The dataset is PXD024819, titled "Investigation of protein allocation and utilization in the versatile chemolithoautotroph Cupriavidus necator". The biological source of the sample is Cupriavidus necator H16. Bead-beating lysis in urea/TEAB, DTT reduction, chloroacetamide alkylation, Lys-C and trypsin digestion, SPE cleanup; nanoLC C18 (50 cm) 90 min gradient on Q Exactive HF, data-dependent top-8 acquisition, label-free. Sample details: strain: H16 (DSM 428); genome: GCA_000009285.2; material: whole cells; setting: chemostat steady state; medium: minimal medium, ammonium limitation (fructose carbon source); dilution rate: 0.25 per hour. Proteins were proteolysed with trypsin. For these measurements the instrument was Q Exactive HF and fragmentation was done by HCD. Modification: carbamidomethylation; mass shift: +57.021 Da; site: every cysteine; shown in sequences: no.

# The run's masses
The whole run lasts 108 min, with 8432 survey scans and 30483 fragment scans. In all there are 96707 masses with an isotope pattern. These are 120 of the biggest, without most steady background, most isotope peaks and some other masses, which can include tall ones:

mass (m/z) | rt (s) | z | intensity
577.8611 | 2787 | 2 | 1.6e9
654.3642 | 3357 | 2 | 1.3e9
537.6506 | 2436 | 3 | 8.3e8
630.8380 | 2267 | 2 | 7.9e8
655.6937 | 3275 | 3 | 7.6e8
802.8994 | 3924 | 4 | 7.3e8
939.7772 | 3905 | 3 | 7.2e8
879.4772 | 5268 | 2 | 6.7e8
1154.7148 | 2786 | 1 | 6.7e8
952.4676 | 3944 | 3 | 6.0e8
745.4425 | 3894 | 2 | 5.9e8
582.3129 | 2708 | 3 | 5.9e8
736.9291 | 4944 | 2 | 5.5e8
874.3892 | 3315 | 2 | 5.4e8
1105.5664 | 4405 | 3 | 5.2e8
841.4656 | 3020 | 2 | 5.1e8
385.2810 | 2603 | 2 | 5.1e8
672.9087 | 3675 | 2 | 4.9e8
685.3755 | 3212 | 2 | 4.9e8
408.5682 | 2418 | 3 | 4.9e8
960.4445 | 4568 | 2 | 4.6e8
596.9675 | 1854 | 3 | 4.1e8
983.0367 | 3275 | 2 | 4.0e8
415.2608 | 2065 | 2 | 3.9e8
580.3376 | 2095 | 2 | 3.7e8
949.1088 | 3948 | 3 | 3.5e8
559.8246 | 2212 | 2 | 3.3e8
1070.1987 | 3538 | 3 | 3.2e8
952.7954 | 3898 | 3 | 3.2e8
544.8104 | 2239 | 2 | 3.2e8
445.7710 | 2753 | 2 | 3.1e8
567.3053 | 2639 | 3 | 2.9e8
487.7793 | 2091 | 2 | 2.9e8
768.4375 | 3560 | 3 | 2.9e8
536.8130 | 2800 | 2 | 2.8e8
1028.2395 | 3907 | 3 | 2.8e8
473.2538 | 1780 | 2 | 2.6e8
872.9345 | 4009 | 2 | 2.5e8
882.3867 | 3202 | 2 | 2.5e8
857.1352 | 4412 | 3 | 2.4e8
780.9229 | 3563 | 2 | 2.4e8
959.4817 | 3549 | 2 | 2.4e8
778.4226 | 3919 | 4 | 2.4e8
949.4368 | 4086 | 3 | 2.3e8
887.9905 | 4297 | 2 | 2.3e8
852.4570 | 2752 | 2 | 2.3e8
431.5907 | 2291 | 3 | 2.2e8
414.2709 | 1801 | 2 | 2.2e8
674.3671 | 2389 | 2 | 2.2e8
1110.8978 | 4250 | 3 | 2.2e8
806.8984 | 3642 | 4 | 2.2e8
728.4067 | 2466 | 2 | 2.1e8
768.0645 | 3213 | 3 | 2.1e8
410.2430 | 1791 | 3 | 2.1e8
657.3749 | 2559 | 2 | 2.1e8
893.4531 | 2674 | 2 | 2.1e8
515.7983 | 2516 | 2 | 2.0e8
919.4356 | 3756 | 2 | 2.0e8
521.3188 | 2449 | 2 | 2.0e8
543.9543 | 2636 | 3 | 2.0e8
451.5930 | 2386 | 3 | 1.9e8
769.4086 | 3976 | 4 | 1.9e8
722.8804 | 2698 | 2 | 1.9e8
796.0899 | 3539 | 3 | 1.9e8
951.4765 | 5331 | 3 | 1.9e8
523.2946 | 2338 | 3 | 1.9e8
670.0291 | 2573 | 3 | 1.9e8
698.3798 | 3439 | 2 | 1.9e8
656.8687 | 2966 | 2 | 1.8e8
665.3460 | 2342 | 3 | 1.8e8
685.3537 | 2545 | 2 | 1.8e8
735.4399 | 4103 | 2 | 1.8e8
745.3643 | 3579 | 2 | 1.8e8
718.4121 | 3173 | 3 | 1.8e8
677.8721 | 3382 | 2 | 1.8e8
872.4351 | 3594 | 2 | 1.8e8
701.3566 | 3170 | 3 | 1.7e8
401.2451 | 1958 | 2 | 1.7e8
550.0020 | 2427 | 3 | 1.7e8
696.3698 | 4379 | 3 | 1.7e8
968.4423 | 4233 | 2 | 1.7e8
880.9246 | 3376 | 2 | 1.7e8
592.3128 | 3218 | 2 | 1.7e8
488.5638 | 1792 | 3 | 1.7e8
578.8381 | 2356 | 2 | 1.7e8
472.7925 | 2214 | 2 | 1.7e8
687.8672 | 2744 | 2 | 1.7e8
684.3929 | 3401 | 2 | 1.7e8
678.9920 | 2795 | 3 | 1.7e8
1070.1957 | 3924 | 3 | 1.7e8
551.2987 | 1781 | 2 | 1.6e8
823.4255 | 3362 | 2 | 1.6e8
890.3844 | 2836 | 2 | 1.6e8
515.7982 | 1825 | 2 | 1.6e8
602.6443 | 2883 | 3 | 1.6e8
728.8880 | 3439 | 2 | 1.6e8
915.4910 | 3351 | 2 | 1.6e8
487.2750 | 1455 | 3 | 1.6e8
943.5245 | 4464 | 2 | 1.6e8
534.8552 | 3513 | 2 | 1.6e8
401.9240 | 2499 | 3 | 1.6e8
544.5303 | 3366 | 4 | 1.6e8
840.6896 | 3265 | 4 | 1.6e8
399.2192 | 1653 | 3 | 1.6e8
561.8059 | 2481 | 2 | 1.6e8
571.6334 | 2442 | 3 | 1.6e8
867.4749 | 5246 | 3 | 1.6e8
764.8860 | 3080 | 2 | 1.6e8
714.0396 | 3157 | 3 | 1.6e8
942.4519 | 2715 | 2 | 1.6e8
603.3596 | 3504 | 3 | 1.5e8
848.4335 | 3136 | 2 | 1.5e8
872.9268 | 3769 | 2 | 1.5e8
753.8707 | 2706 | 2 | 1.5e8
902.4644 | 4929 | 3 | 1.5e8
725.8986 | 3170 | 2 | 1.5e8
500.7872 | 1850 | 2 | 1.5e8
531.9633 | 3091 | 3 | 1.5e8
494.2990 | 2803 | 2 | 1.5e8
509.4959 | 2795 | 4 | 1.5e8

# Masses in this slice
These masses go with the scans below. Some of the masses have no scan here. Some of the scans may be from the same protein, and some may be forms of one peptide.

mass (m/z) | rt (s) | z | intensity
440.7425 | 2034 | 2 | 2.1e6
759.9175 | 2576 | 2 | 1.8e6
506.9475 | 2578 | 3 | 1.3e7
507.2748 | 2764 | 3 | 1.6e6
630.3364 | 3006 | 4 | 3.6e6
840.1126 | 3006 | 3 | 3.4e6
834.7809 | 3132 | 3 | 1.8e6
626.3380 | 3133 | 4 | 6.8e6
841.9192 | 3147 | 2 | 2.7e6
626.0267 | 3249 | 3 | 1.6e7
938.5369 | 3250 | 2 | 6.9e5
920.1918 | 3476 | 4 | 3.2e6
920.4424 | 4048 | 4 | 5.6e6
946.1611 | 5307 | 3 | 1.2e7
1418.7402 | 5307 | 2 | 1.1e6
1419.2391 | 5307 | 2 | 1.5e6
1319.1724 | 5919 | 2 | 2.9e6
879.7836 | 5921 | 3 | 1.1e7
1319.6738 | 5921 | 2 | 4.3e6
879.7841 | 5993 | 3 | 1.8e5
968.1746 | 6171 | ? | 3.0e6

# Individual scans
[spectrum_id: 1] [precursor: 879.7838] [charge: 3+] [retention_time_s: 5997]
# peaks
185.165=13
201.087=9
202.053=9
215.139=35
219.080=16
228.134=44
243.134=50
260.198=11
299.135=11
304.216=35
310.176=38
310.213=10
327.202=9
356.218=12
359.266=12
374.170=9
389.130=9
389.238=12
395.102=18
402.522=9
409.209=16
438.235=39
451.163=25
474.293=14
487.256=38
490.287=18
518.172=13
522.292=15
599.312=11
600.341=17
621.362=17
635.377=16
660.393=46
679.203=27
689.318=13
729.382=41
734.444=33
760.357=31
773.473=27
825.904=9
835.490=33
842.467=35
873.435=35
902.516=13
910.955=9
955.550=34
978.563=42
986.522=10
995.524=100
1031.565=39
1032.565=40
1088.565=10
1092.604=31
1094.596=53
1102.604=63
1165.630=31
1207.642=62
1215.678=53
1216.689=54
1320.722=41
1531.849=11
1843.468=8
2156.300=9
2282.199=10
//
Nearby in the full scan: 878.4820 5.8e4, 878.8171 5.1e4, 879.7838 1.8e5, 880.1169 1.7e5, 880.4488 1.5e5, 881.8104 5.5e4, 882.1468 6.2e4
Peak identities:
y2 260.198
y3 359.266
y4 474.293
y5 621.362
y6 734.444
y7 835.490
y8 995.524
y9 1094.596
y10 1165.630
b2 243.134
b3 356.218
b5 600.341
b6 729.382
b7 842.467
b8 955.550
a2 215.139
int(PFE) 374.170
int(SDAD) 389.130
int(ELPF) 487.256
Peptide: LELPFELISDADEAVCTLFDVIK [99%]

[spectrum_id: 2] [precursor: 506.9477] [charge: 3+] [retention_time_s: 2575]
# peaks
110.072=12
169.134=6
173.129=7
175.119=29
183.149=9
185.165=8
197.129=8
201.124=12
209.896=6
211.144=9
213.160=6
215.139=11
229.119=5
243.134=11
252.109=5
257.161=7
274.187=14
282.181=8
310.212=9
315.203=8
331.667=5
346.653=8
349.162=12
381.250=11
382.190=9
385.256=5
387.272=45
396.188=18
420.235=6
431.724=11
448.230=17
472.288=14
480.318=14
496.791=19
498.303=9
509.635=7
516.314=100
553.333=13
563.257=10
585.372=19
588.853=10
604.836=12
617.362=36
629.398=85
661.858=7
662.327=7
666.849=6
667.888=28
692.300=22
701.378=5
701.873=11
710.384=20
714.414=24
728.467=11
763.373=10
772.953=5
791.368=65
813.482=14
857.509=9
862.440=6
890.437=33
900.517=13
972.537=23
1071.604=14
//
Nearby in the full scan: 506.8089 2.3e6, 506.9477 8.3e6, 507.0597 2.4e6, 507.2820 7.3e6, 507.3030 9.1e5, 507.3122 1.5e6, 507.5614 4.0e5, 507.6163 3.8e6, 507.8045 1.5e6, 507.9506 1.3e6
Peak identities:
y1 175.119
y2 274.187
y3 387.272
y4 516.314
y5 629.398
y5(2+) 315.203
y6 728.467
y7 857.509
y8 972.537
y9 1071.604
y10(2+) 604.836
y11(2+) 661.858
y12(2+) 710.384
b2 197.129
b4 448.230
b6 662.327
b6(2+) 331.667
b7 791.368
b7(2+) 396.188
b8 890.437
y2-17 257.161
y4-18 498.303
y12-18(2+) 701.378
y12-17(2+) 701.873
a2 169.134
a4 420.235
a7 763.373
a8 862.440
int(VL-28) 185.165
int(EV-28) 201.124
int(VL) 213.160
int(LE-28) 215.139
int(EV) 229.119
int(LE) 243.134
int(NH) 252.109
int(PNH) 349.162
int(PNHVD) 563.257
int(PNHVDE) 692.300
imm(H) 110.072
Peptide: VPNHVDEVLEIVR [99%]

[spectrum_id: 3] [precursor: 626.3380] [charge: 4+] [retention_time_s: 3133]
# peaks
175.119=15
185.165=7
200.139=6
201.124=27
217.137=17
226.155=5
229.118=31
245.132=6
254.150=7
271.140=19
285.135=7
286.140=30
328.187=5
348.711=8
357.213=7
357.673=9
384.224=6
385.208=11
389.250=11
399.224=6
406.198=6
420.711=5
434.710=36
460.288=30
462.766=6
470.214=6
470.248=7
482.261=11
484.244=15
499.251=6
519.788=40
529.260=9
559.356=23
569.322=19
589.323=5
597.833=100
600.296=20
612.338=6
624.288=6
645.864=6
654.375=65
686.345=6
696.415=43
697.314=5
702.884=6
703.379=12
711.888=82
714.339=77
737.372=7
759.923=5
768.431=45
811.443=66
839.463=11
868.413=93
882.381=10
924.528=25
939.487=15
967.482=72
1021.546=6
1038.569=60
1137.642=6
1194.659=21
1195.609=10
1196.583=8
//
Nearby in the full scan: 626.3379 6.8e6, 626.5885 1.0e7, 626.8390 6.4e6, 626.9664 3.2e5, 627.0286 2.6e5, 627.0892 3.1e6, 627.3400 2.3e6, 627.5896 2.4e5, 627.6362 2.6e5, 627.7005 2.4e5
Peak identities:
y1 175.119
y3 389.250
y4 460.288
y5 559.356
y6 696.415
y6(2+) 348.711
y7 811.443
y8 924.528
y8(2+) 462.766
y9 1038.569
y9(2+) 519.788
y10 1137.642
y10(2+) 569.322
y11 1194.659
y11(2+) 597.833
y12(2+) 654.375
y13(2+) 711.888
y14(2+) 768.431
b2 245.132
b4 529.260
b5 600.296
b6 714.339
b6(2+) 357.673
b7(2+) 406.198
b8 868.413
b8(2+) 434.710
b9 967.482
b9(2+) 484.244
y9-17 1021.546
y11-17(2+) 589.323
y12-17(2+) 645.864
y13-18(2+) 702.884
y13-17(2+) 703.379
y14-17(2+) 759.923
b6-17 697.314
a2 217.137
a6 686.345
a9 939.487
int(ID-28) 201.124
int(ID) 229.118
int(PGV) 254.150
int(GVN) 271.140
int(FH) 285.135
int(DLG) 286.140
int(VID) 328.187
int(LGVN) 384.224
int(GVID) 385.208
int(IDLG) 399.224
int(FHAN) 470.214
int(PGVID) 482.261
Peptide: MIFHANPGVIDLGVNIDHVATLR [99%]

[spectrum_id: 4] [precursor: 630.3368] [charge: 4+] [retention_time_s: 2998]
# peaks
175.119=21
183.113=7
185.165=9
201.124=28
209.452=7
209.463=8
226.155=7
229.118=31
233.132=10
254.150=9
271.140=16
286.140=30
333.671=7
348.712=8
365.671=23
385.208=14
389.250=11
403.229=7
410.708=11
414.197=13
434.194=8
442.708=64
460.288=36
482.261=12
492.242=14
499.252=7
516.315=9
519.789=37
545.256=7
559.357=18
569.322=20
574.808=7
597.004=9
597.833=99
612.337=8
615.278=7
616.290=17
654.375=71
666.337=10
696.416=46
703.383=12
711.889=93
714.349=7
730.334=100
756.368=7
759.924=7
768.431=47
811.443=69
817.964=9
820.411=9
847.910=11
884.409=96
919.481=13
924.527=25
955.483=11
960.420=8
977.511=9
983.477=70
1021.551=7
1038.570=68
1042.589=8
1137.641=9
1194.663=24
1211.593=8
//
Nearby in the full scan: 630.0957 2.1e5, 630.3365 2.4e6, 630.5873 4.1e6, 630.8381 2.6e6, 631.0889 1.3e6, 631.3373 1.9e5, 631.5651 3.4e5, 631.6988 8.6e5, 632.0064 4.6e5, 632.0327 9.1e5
Against scan 3, the neutral mass is about 16.00 Da heavier. Shared peaks include that scan's y9(2+), y10, y10(2+), y11, y11(2+), y12(2+), y13(2+) and y14(2+). Shifted by that mass, divided by the ion's charge: that scan's b4 to 545.256, b5 to 616.290, b6 to 730.334, b6(2+) to 365.671, b7(2+) to 414.197.
Peak identities:
y1 175.119
y3 389.250
y4 460.288
y5 559.357
y6 696.416
y6(2+) 348.712
y7 811.443
y8 924.527
y9 1038.570
y9(2+) 519.789
y10 1137.641
y10(2+) 569.322
y11 1194.663
y11(2+) 597.833
y12(2+) 654.375
y13(2+) 711.889
y14(2+) 768.431
y15(2+) 817.964
y17(3+) 597.004
b4 545.256
b5 616.290
b6 730.334
b6(2+) 365.671
b7(2+) 414.197
b8 884.409
b8(2+) 442.708
b9 983.477
b9(2+) 492.242
b11 1211.593
y9-17 1021.551
y13-17(2+) 703.383
y14-17(2+) 759.924
b6-64 666.337
b8-64 820.411
b8-17(2+) 434.194
b9-64 919.481
a2 233.132
a9 955.483
int(ID-28) 201.124
int(ID) 229.118
int(PGV) 254.150
int(GVN) 271.140
int(DLG) 286.140
int(GVID) 385.208
int(PGVID) 482.261
Peptide: M[Oxidation]IFHANPGVIDLGVNIDHVATLR [99%]

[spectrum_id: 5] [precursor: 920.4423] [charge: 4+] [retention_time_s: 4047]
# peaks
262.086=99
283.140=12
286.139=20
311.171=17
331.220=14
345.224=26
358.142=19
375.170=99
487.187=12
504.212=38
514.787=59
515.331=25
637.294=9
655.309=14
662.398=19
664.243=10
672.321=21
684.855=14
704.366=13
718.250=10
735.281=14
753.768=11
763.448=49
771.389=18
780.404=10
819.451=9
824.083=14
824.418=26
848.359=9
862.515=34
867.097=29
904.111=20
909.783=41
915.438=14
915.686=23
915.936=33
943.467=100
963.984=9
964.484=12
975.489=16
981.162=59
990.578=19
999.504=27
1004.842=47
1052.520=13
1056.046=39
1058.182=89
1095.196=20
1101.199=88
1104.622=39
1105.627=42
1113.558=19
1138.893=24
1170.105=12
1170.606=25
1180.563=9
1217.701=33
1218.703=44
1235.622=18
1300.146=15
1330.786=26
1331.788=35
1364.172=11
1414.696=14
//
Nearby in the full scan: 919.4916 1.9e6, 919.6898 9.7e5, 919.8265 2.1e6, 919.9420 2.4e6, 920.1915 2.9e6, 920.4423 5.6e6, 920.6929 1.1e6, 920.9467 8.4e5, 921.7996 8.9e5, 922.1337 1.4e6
Peak identities:
y2 331.220
y8(2+) 514.787
y11(2+) 684.855
y13(2+) 819.451
y15(2+) 963.984
y16(2+) 999.504
y17(2+) 1056.046
y17(3+) 704.366
y18(2+) 1113.558
y19(2+) 1170.105
y19(3+) 780.404
y20(2+) 1235.622
y20(3+) 824.083
y21(2+) 1300.146
y21(3+) 867.097
y22(2+) 1364.172
y22(3+) 909.783
y23(2+) 1414.696
y23(3+) 943.467
y24(3+) 981.162
y25(3+) 1004.842
y26(3+) 1058.182
y27(3+) 1101.199
y28(3+) 1138.893
b2 262.086
b3 375.170
b4 504.212
b5 664.243
b6 735.281
b7 848.359
b3-64 311.171
b3-17 358.142
b4-17 487.187
b6-17 718.250
precursor-17(4+) 915.438
y20(3+)+i 824.418
precursor-17(4+)+i 915.686
precursor-17(4+)+2i 915.936
y15(2+)+i 964.484
y19(2+)+i 1170.606
Peptide: M[Oxidation]NLECALTQEMLDIACEIRPQDVCLVPERR isolated at M+3 [50%] or M[Oxidation]NLECAITQEMLDIACEIRPQDVCLVPERR isolated at M+3 [50%]

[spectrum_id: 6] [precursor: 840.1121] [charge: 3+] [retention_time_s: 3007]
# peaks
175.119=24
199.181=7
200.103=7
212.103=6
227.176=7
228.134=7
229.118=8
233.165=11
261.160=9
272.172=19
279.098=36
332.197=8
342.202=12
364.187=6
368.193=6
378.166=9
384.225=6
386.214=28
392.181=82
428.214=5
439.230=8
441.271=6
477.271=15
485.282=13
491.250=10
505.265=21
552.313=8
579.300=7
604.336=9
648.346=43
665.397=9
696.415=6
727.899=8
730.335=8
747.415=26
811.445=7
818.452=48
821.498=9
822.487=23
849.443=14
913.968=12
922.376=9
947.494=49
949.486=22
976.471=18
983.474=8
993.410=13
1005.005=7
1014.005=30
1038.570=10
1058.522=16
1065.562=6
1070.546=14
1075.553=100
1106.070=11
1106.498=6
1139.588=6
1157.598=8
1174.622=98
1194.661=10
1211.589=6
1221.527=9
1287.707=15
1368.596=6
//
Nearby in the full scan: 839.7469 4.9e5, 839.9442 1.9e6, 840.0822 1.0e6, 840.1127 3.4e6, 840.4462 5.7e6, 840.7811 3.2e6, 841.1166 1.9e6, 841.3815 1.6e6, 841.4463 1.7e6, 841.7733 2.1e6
The same neutral mass as scan 4, at another charge and at about the same time. The peaks in common include that scan's b6, b9, b11, y1, y6, y7, y9 and y11.
Peak identities:
y1 175.119
y6 696.415
y7 811.445
y9 1038.570
y11 1194.661
b6 730.335
b9 983.474
b11 1211.589
Peptide: M[Oxidation]IFHANPGVIDLGVNIDHVATLR [90%]
Looks chimeric with: YDLIVQEAVYVNPR (2+, m/z 839.94): y2 272.172, b2 279.098, y3 386.214, b3 392.181, y4 485.282, b4 505.265, b5 604.336, y5 648.346, y6 747.415, y7 818.452, y8 947.494, y9 1075.553, y10 1174.622, y11 1287.707

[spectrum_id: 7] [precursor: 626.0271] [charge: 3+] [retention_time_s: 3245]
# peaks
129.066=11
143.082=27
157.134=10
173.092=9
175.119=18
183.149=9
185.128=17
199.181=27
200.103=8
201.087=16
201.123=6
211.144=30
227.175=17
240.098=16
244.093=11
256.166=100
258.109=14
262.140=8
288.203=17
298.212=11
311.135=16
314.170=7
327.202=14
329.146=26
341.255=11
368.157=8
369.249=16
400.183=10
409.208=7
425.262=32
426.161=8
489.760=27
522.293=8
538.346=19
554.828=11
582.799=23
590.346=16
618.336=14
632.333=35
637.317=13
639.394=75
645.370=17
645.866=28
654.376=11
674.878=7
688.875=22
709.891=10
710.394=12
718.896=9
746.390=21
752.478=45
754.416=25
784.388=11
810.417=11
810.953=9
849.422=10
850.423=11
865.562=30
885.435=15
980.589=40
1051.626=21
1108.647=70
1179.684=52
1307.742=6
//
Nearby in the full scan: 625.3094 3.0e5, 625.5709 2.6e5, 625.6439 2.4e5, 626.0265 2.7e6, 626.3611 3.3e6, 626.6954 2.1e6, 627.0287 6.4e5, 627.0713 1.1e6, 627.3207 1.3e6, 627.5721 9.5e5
Peak identities:
y1 175.119
y2 288.203
y3 425.262
y4 538.346
y5 639.394
y6 752.478
y7 865.562
y8 980.589
y9 1051.626
y10 1108.647
y10(2+) 554.828
y11 1179.684
y11(2+) 590.346
y12 1307.742
y12(2+) 654.376
y13(2+) 718.896
y14(2+) 754.416
y15(2+) 810.953
b2 143.082
b3 256.166
b4 369.249
y12-18(2+) 645.370
y12-17(2+) 645.866
y13-18(2+) 709.891
a4 341.255
int(AG) 129.066
int(AL-28) 157.134
int(AE-28) 173.092
int(AL) 185.128
int(LL-28) 199.181
int(QA) 200.103
int(AE) 201.087
int(LL) 227.175
int(EQ-18) 240.098
int(GAD) 244.093
int(EQ) 258.109
int(ALL) 298.212
int(AEQ-18) 311.135
int(LAE) 314.170
int(AEQ) 329.146
int(AEQA) 400.183
y13-18(2+)+i 710.394
Peptide: AALLAEQAGADLITLHLR [99%]

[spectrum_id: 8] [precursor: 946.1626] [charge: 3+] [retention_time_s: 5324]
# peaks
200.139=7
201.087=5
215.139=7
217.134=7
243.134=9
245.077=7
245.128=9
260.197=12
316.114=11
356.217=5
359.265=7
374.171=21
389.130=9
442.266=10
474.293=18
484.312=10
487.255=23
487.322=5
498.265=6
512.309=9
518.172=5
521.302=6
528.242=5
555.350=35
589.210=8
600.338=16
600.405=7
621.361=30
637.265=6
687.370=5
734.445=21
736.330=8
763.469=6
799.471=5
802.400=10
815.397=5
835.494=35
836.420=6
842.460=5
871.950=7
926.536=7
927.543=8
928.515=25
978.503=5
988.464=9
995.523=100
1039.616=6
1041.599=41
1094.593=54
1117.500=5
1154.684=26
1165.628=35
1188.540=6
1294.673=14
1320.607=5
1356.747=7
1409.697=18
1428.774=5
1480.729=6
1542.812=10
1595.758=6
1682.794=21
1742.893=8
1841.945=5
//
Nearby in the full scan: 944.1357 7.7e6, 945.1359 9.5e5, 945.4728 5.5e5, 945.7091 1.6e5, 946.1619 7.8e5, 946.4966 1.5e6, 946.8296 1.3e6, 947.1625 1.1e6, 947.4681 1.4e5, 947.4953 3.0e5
Against scan 1, the neutral mass is about 199.14 Da heavier. Shared peaks include that scan's y3, y4, y5, y6, y7, y8, y9 and y10. Moved by the same mass: scan 1's b2 to 442.266 (b4 here), b3 to 555.350 (b5 here), b5 to 799.471 (b7 here), b6 to 928.515 (b8 here), b7 to 1041.599 (b9 here).
Peak identities:
y2 260.197
y3 359.265
y4 474.293
y5 621.361
y6 734.445
y7 835.494
y8 995.523
y8(2+) 498.265
y9 1094.593
y10 1165.628
y11 1294.673
y12 1409.697
y13 1480.729
y14 1595.758
y15 1682.794
b2 200.139
b4 442.266
b5 555.350
b7 799.471
b8 928.515
b9 1041.599
b9(2+) 521.302
b10 1154.684
b12 1356.747
b14 1542.812
b15(2+) 836.420
b16 1742.893
b16(2+) 871.950
b17 1841.945
y8-17 978.503
int(EA) 201.087
int(TL) 215.139
int(PF-28) 217.134
int(LE) 243.134
int(DE) 245.077
int(PF) 245.128
int(ADE) 316.114
int(LEL) 356.217
int(PFE) 374.171
int(SDAD) 389.130
int(KLEL) 484.312
int(ELPF) 487.255
int(PFELI) 600.338
int(PFELIS) 687.370
Peptide: AKLELPFELISDADEAVCTLFDVIK [99%]

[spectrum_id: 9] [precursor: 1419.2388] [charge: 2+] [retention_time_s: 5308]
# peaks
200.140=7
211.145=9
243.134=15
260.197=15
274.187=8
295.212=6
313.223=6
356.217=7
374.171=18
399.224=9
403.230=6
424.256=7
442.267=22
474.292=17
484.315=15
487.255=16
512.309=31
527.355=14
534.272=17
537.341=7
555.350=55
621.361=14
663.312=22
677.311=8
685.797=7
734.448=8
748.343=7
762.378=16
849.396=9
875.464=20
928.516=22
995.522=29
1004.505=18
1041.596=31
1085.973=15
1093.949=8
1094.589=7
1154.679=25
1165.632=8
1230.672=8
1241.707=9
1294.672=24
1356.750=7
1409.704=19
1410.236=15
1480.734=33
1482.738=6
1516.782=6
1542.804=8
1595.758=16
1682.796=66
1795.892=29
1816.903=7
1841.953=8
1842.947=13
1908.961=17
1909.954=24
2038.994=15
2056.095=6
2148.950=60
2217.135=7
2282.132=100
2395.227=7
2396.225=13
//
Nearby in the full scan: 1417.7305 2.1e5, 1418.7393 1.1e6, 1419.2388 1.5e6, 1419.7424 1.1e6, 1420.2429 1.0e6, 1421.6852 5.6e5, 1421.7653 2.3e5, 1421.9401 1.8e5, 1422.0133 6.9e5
Peak identities:
y2 260.197
y4 474.292
y5 621.361
y6 734.448
y8 995.522
y9 1094.589
y10 1165.632
y11 1294.672
y12 1409.704
y13 1480.734
y14 1595.758
y15 1682.796
y16 1795.892
y17 1908.961
y20 2282.132
y21 2395.227
b2 200.140
b3 313.223
b4 442.267
b5 555.350
b8 928.516
b9 1041.596
b10 1154.679
b11 1241.707
b12 1356.750
b14 1542.804
b17 1841.953
b3-18 295.212
b4-18 424.256
b5-18 537.341
a5 527.355
precursor-17(2+) 1410.236
int(LP) 211.145
int(LE) 243.134
int(LEL) 356.217
int(PFE) 374.171
int(KLEL) 484.315
int(ELPF) 487.255
b17+i 1842.947
y17+i 1909.954
y21+i 2396.225
Peptide: AKLELPFELISDADEAVCTLFDVIK isolated at M+1 [99%]

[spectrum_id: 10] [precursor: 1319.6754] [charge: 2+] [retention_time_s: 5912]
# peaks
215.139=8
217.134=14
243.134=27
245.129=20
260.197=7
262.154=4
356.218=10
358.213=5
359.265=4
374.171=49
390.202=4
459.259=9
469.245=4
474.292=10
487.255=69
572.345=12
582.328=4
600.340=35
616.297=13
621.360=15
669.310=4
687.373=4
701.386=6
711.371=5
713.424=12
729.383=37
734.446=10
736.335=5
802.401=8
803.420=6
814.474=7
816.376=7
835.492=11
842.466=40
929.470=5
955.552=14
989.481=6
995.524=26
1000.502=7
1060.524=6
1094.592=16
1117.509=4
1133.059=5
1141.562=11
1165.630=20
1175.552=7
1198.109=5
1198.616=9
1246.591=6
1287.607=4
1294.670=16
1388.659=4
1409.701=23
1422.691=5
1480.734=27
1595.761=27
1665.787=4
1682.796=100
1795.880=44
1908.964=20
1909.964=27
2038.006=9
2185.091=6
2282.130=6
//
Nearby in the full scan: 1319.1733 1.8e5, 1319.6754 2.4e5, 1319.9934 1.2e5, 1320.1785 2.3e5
Peak identities:
y2 260.197
y3 359.265
y4 474.292
y5 621.360
y6 734.446
y7 835.492
y8 995.524
y9 1094.592
y10 1165.630
y11 1294.670
y12 1409.701
y13 1480.734
y14 1595.761
y15 1682.796
y16 1795.880
y17 1908.964
y18 2038.006
y19 2185.091
y20 2282.130
y20(2+) 1141.562
y21(2+) 1198.109
b2 243.134
b3 356.218
b5 600.340
b6 729.383
b7 842.466
b8 955.552
y20-17(2+) 1133.059
b5-18 582.328
b6-18 711.371
a2 215.139
a5 572.345
a6 701.386
a7 814.474
int(PF-28) 217.134
int(PF) 245.129
int(LPF) 358.213
int(PFE) 374.171
int(FEL) 390.202
int(ELPF) 487.255
int(PFELIS) 687.373
y21(2+)+i 1198.616
y17+i 1909.964
Peptide: LELPFELISDADEAVCTLFDVIK isolated at M+1 [99%]

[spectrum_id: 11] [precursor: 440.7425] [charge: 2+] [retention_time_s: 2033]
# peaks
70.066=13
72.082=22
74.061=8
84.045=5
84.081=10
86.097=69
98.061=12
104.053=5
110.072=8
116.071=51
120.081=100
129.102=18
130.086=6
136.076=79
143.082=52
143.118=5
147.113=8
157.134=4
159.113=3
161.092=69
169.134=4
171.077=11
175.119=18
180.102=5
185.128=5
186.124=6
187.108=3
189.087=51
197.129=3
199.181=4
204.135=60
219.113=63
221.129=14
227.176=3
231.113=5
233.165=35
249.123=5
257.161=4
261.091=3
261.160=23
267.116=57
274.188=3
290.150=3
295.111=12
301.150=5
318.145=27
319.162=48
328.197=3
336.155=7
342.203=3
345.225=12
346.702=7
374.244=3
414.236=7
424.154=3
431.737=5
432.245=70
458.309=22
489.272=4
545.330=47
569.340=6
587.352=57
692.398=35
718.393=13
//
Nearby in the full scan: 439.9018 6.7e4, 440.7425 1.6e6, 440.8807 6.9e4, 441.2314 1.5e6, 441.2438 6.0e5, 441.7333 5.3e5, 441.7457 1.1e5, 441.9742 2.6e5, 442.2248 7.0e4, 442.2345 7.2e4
Peak identities:
y1 147.113
y2 204.135
y3 319.162
y4 432.245
y5 545.330
y6 692.398
y6(2+) 346.702
b2 189.087
b3 336.155
y1-18 129.102
y1-17 130.086
y2-18 186.124
y2-17 187.108
y3-18 301.150
y4-18 414.236
b2-18 171.077
b3-18 318.145
a2 161.092
precursor-18(2+) 431.737
int(II-28) 199.181
int(TF-28) 221.129
int(II) 227.176
int(TF-18) 231.113
int(FI-28) 233.165
int(TF) 249.123
int(FI) 261.160
int(IID) 342.203
int(FII) 374.244
int(FIID) 489.272
imm(T) 74.061
imm(K-17) 84.081
imm(L/I) 86.097
imm(F) 120.081
Peptide: STFIIDGK [99%]
Looks chimeric with: YMELAVR (2+, m/z 441.23): y1 175.119, y2 274.188, b2 295.111, y3 345.225, b3 424.154, y4 458.309, y5 587.352, y6 718.393

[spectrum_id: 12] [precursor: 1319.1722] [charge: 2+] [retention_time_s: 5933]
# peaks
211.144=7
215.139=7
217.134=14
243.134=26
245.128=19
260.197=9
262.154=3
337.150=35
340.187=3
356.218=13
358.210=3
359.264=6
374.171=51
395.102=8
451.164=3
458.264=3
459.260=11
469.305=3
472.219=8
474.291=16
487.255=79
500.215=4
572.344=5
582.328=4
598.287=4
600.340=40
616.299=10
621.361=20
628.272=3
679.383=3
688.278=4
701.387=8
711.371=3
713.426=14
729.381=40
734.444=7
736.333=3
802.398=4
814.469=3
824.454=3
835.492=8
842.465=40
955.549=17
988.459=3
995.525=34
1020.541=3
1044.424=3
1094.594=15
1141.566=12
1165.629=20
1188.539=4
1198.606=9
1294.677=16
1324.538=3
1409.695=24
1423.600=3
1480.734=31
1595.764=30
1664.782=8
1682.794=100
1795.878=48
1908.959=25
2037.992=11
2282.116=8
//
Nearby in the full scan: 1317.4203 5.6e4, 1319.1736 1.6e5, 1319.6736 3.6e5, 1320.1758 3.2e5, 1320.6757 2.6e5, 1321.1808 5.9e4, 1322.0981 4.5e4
Same neutral mass as scan 1, at another charge. Shared peaks include that scan's y3, y4, y5, y6, y7, y8, y9 and y10.
Peak identities:
y2 260.197
y3 359.264
y4 474.291
y5 621.361
y6 734.444
y7 835.492
y8 995.525
y9 1094.594
y10 1165.629
y11 1294.677
y12 1409.695
y13 1480.734
y14 1595.764
y15 1682.794
y16 1795.878
y17 1908.959
y18 2037.992
y20 2282.116
y20(2+) 1141.566
b2 243.134
b3 356.218
b5 600.340
b6 729.381
b7 842.465
b8 955.549
y15-18 1664.782
b5-18 582.328
b6-18 711.371
b7-18 824.454
a2 215.139
a5 572.344
a6 701.387
a7 814.469
int(LP) 211.144
int(PF-28) 217.134
int(PF) 245.128
int(ELP) 340.187
int(LPF) 358.210
int(PFE) 374.171
int(ELPF) 487.255
Peptide: LELPFELISDADEAVCTLFDVIK [99%]

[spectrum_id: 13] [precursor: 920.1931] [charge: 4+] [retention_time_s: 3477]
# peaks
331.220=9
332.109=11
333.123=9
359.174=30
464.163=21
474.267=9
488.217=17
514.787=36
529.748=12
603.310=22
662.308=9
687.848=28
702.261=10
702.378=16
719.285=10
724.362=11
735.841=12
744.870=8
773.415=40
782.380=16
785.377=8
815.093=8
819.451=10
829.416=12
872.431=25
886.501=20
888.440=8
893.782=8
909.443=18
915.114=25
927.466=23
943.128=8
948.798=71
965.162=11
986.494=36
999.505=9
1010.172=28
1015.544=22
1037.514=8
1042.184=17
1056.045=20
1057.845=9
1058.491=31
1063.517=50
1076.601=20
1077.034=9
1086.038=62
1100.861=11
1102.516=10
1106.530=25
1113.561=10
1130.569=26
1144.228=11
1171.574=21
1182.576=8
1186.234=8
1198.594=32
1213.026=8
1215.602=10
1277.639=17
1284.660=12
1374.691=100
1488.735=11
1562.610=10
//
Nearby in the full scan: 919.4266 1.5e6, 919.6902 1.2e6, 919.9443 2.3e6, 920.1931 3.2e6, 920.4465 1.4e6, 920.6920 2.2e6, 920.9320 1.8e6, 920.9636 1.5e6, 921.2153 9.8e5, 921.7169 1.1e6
Peak identities:
y2 331.220
y8(2+) 514.787
y13(2+) 819.451
y16(2+) 999.505
y17(2+) 1056.045
y18(2+) 1113.561
y20(3+) 829.416
y21(3+) 872.431
y22(3+) 915.114
y23(3+) 948.798
y24(3+) 986.494
y25(3+) 1010.172
y26(3+) 1063.517
y27(3+) 1106.530
y28(3+) 1144.228
b3 359.174
b4 488.217
b6 719.285
b6-17 702.261
Peptide: MNLECALTQEM[Oxidation]LDIACEIRPQDVCLVPERR isolated at M+2 [50%] or MNLECAITQEM[Oxidation]LDIACEIRPQDVCLVPERR isolated at M+2 [50%]

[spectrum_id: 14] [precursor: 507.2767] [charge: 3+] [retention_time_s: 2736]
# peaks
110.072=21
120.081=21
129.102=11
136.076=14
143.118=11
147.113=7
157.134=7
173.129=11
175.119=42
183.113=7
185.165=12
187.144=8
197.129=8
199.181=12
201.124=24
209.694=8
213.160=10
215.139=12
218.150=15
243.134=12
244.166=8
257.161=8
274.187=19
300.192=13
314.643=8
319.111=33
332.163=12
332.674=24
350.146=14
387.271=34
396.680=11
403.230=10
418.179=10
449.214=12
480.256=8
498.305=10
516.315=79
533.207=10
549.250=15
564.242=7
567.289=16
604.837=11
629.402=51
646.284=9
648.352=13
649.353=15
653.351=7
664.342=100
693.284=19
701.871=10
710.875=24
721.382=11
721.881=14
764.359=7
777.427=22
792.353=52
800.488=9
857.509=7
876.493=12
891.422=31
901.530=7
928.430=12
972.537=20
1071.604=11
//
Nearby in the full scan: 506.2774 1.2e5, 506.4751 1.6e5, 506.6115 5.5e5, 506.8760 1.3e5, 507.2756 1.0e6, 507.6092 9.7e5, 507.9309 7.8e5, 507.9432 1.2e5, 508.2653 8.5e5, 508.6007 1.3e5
Relative to scan 2, the neutral mass is about 0.99 Da heavier. Shared peaks include scan 2's y2, y3, y4, y5, y7, y8, y9 and y10(2+). Shifted by that mass, divided by the ion's charge: that scan's b4 to 449.214, b7 to 792.353, b7(2+) to 396.680, b8 to 891.422, y12(2+) to 710.875.
Peak identities:
y1 175.119
y2 274.187
y3 387.271
y4 516.315
y5 629.402
y7 857.509
y8 972.537
y9 1071.604
y10(2+) 604.837
y12(2+) 710.875
b2 197.129
b4 449.214
b7 792.353
b7(2+) 396.680
b8 891.422
y2-17 257.161
y4-18 498.305
y12-18(2+) 701.871
b6-17 646.284
a7 764.359
int(VL-28) 185.165
int(VL) 213.160
int(LE-28) 215.139
int(LE) 243.134
int(PN[Deamidated]H) 350.146
int(PN[Deamidated]HVD) 564.242
int(PN[Deamidated]HVDE) 693.284
imm(H) 110.072
Peptide: VPN[Deamidated]HVDEVLEIVR [98%]

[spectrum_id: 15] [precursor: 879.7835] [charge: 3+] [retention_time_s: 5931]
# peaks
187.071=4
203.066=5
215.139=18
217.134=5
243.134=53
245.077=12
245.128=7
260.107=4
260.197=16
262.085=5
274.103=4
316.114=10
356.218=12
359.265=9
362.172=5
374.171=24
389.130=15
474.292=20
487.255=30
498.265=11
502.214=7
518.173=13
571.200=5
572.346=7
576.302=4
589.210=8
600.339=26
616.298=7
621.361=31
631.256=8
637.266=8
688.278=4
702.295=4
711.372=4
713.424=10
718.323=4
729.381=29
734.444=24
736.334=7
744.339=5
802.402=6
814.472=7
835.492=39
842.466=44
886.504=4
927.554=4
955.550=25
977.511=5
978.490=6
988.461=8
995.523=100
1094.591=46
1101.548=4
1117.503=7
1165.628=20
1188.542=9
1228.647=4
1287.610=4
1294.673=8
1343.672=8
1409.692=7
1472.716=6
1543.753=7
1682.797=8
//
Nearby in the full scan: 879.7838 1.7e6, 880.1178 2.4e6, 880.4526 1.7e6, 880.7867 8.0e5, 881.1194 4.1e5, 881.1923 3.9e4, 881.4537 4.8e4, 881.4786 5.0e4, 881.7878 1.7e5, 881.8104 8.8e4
Same precursor as scan 1. Shared peaks include that scan's y3, y4, y5, y6, y7, y8, y9 and y10.
Peak identities:
y2 260.197
y3 359.265
y4 474.292
y5 621.361
y6 734.444
y7 835.492
y8 995.523
y8(2+) 498.265
y9 1094.591
y10 1165.628
y11 1294.673
y12 1409.692
y15 1682.797
b2 243.134
b3 356.218
b5 600.339
b6 729.381
b7 842.466
b8 955.550
b11 1228.647
b12 1343.672
b13 1472.716
b14 1543.753
y8-18 977.511
y8-17 978.490
b6-18 711.372
a2 215.139
a5 572.346
a7 814.472
a8 927.554
int(DA) 187.071
int(SD) 203.066
int(PF-28) 217.134
int(DE) 245.077
int(PF) 245.128
int(VC) 260.107
int(CT) 262.085
int(SDA) 274.103
int(ADE) 316.114
int(FDV) 362.172
int(PFE) 374.171
int(SDAD) 389.130
int(ELPF) 487.255
Peptide: LELPFELISDADEAVCTLFDVIK [99%]

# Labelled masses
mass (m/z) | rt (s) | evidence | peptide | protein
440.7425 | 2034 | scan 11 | STFIIDGK | thioredoxin-dependent peroxiredoxin (Q0K9F5)
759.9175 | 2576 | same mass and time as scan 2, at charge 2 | VPNHVDEVLEIVR | thioredoxin-dependent peroxiredoxin (Q0K9F5)
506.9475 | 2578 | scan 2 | VPNHVDEVLEIVR | thioredoxin-dependent peroxiredoxin (Q0K9F5)
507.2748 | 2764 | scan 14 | VPN[Deamidated]HVDEVLEIVR | thioredoxin-dependent peroxiredoxin (Q0K9F5)
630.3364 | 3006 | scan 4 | M[Oxidation]IFHANPGVIDLGVNIDHVATLR | pdxJ
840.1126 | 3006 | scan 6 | M[Oxidation]IFHANPGVIDLGVNIDHVATLR | pdxJ
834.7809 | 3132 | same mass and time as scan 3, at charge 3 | MIFHANPGVIDLGVNIDHVATLR | pdxJ
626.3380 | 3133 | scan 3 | MIFHANPGVIDLGVNIDHVATLR | pdxJ
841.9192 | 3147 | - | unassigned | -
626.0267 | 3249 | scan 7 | AALLAEQAGADLITLHLR | pdxJ
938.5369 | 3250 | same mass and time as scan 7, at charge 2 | AALLAEQAGADLITLHLR | pdxJ
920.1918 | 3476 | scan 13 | MNLECALTQEM[Oxidation]LDIACEIRPQDVCLVPERR isolated at M+2 (I or L uncertain) | pdxJ
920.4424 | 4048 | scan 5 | M[Oxidation]NLECALTQEMLDIACEIRPQDVCLVPERR isolated at M+3 (I or L uncertain) | pdxJ
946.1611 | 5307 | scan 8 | AKLELPFELISDADEAVCTLFDVIK | thioredoxin-dependent peroxiredoxin (Q0K9F5)
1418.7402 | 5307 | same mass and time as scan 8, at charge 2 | AKLELPFELISDADEAVCTLFDVIK | thioredoxin-dependent peroxiredoxin (Q0K9F5)
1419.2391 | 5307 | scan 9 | AKLELPFELISDADEAVCTLFDVIK isolated at M+1 | thioredoxin-dependent peroxiredoxin (Q0K9F5)
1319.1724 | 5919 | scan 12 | LELPFELISDADEAVCTLFDVIK | thioredoxin-dependent peroxiredoxin (Q0K9F5)
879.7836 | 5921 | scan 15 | LELPFELISDADEAVCTLFDVIK | thioredoxin-dependent peroxiredoxin (Q0K9F5)
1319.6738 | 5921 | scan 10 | LELPFELISDADEAVCTLFDVIK isolated at M+1 | thioredoxin-dependent peroxiredoxin (Q0K9F5)
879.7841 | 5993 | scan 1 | LELPFELISDADEAVCTLFDVIK | thioredoxin-dependent peroxiredoxin (Q0K9F5)
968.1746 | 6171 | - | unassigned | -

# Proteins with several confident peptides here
- Scans 1, 2, 8, 9, 10, 11, 12, 14 and 15: 4 peptides of thioredoxin-dependent peroxiredoxin (H16_A2269, Q0K9F5). These scans cover residues 82-106, 121-128 and 140-152 of its 154 residues.
- Scans 3, 4, 5, 6, 7 and 13: 3 peptides of Pyridoxine 5'-phosphate synthase (pdxJ, Q0K8N6). These scans cover residues 1-23, 36-53 and 75-104 of its 260 residues.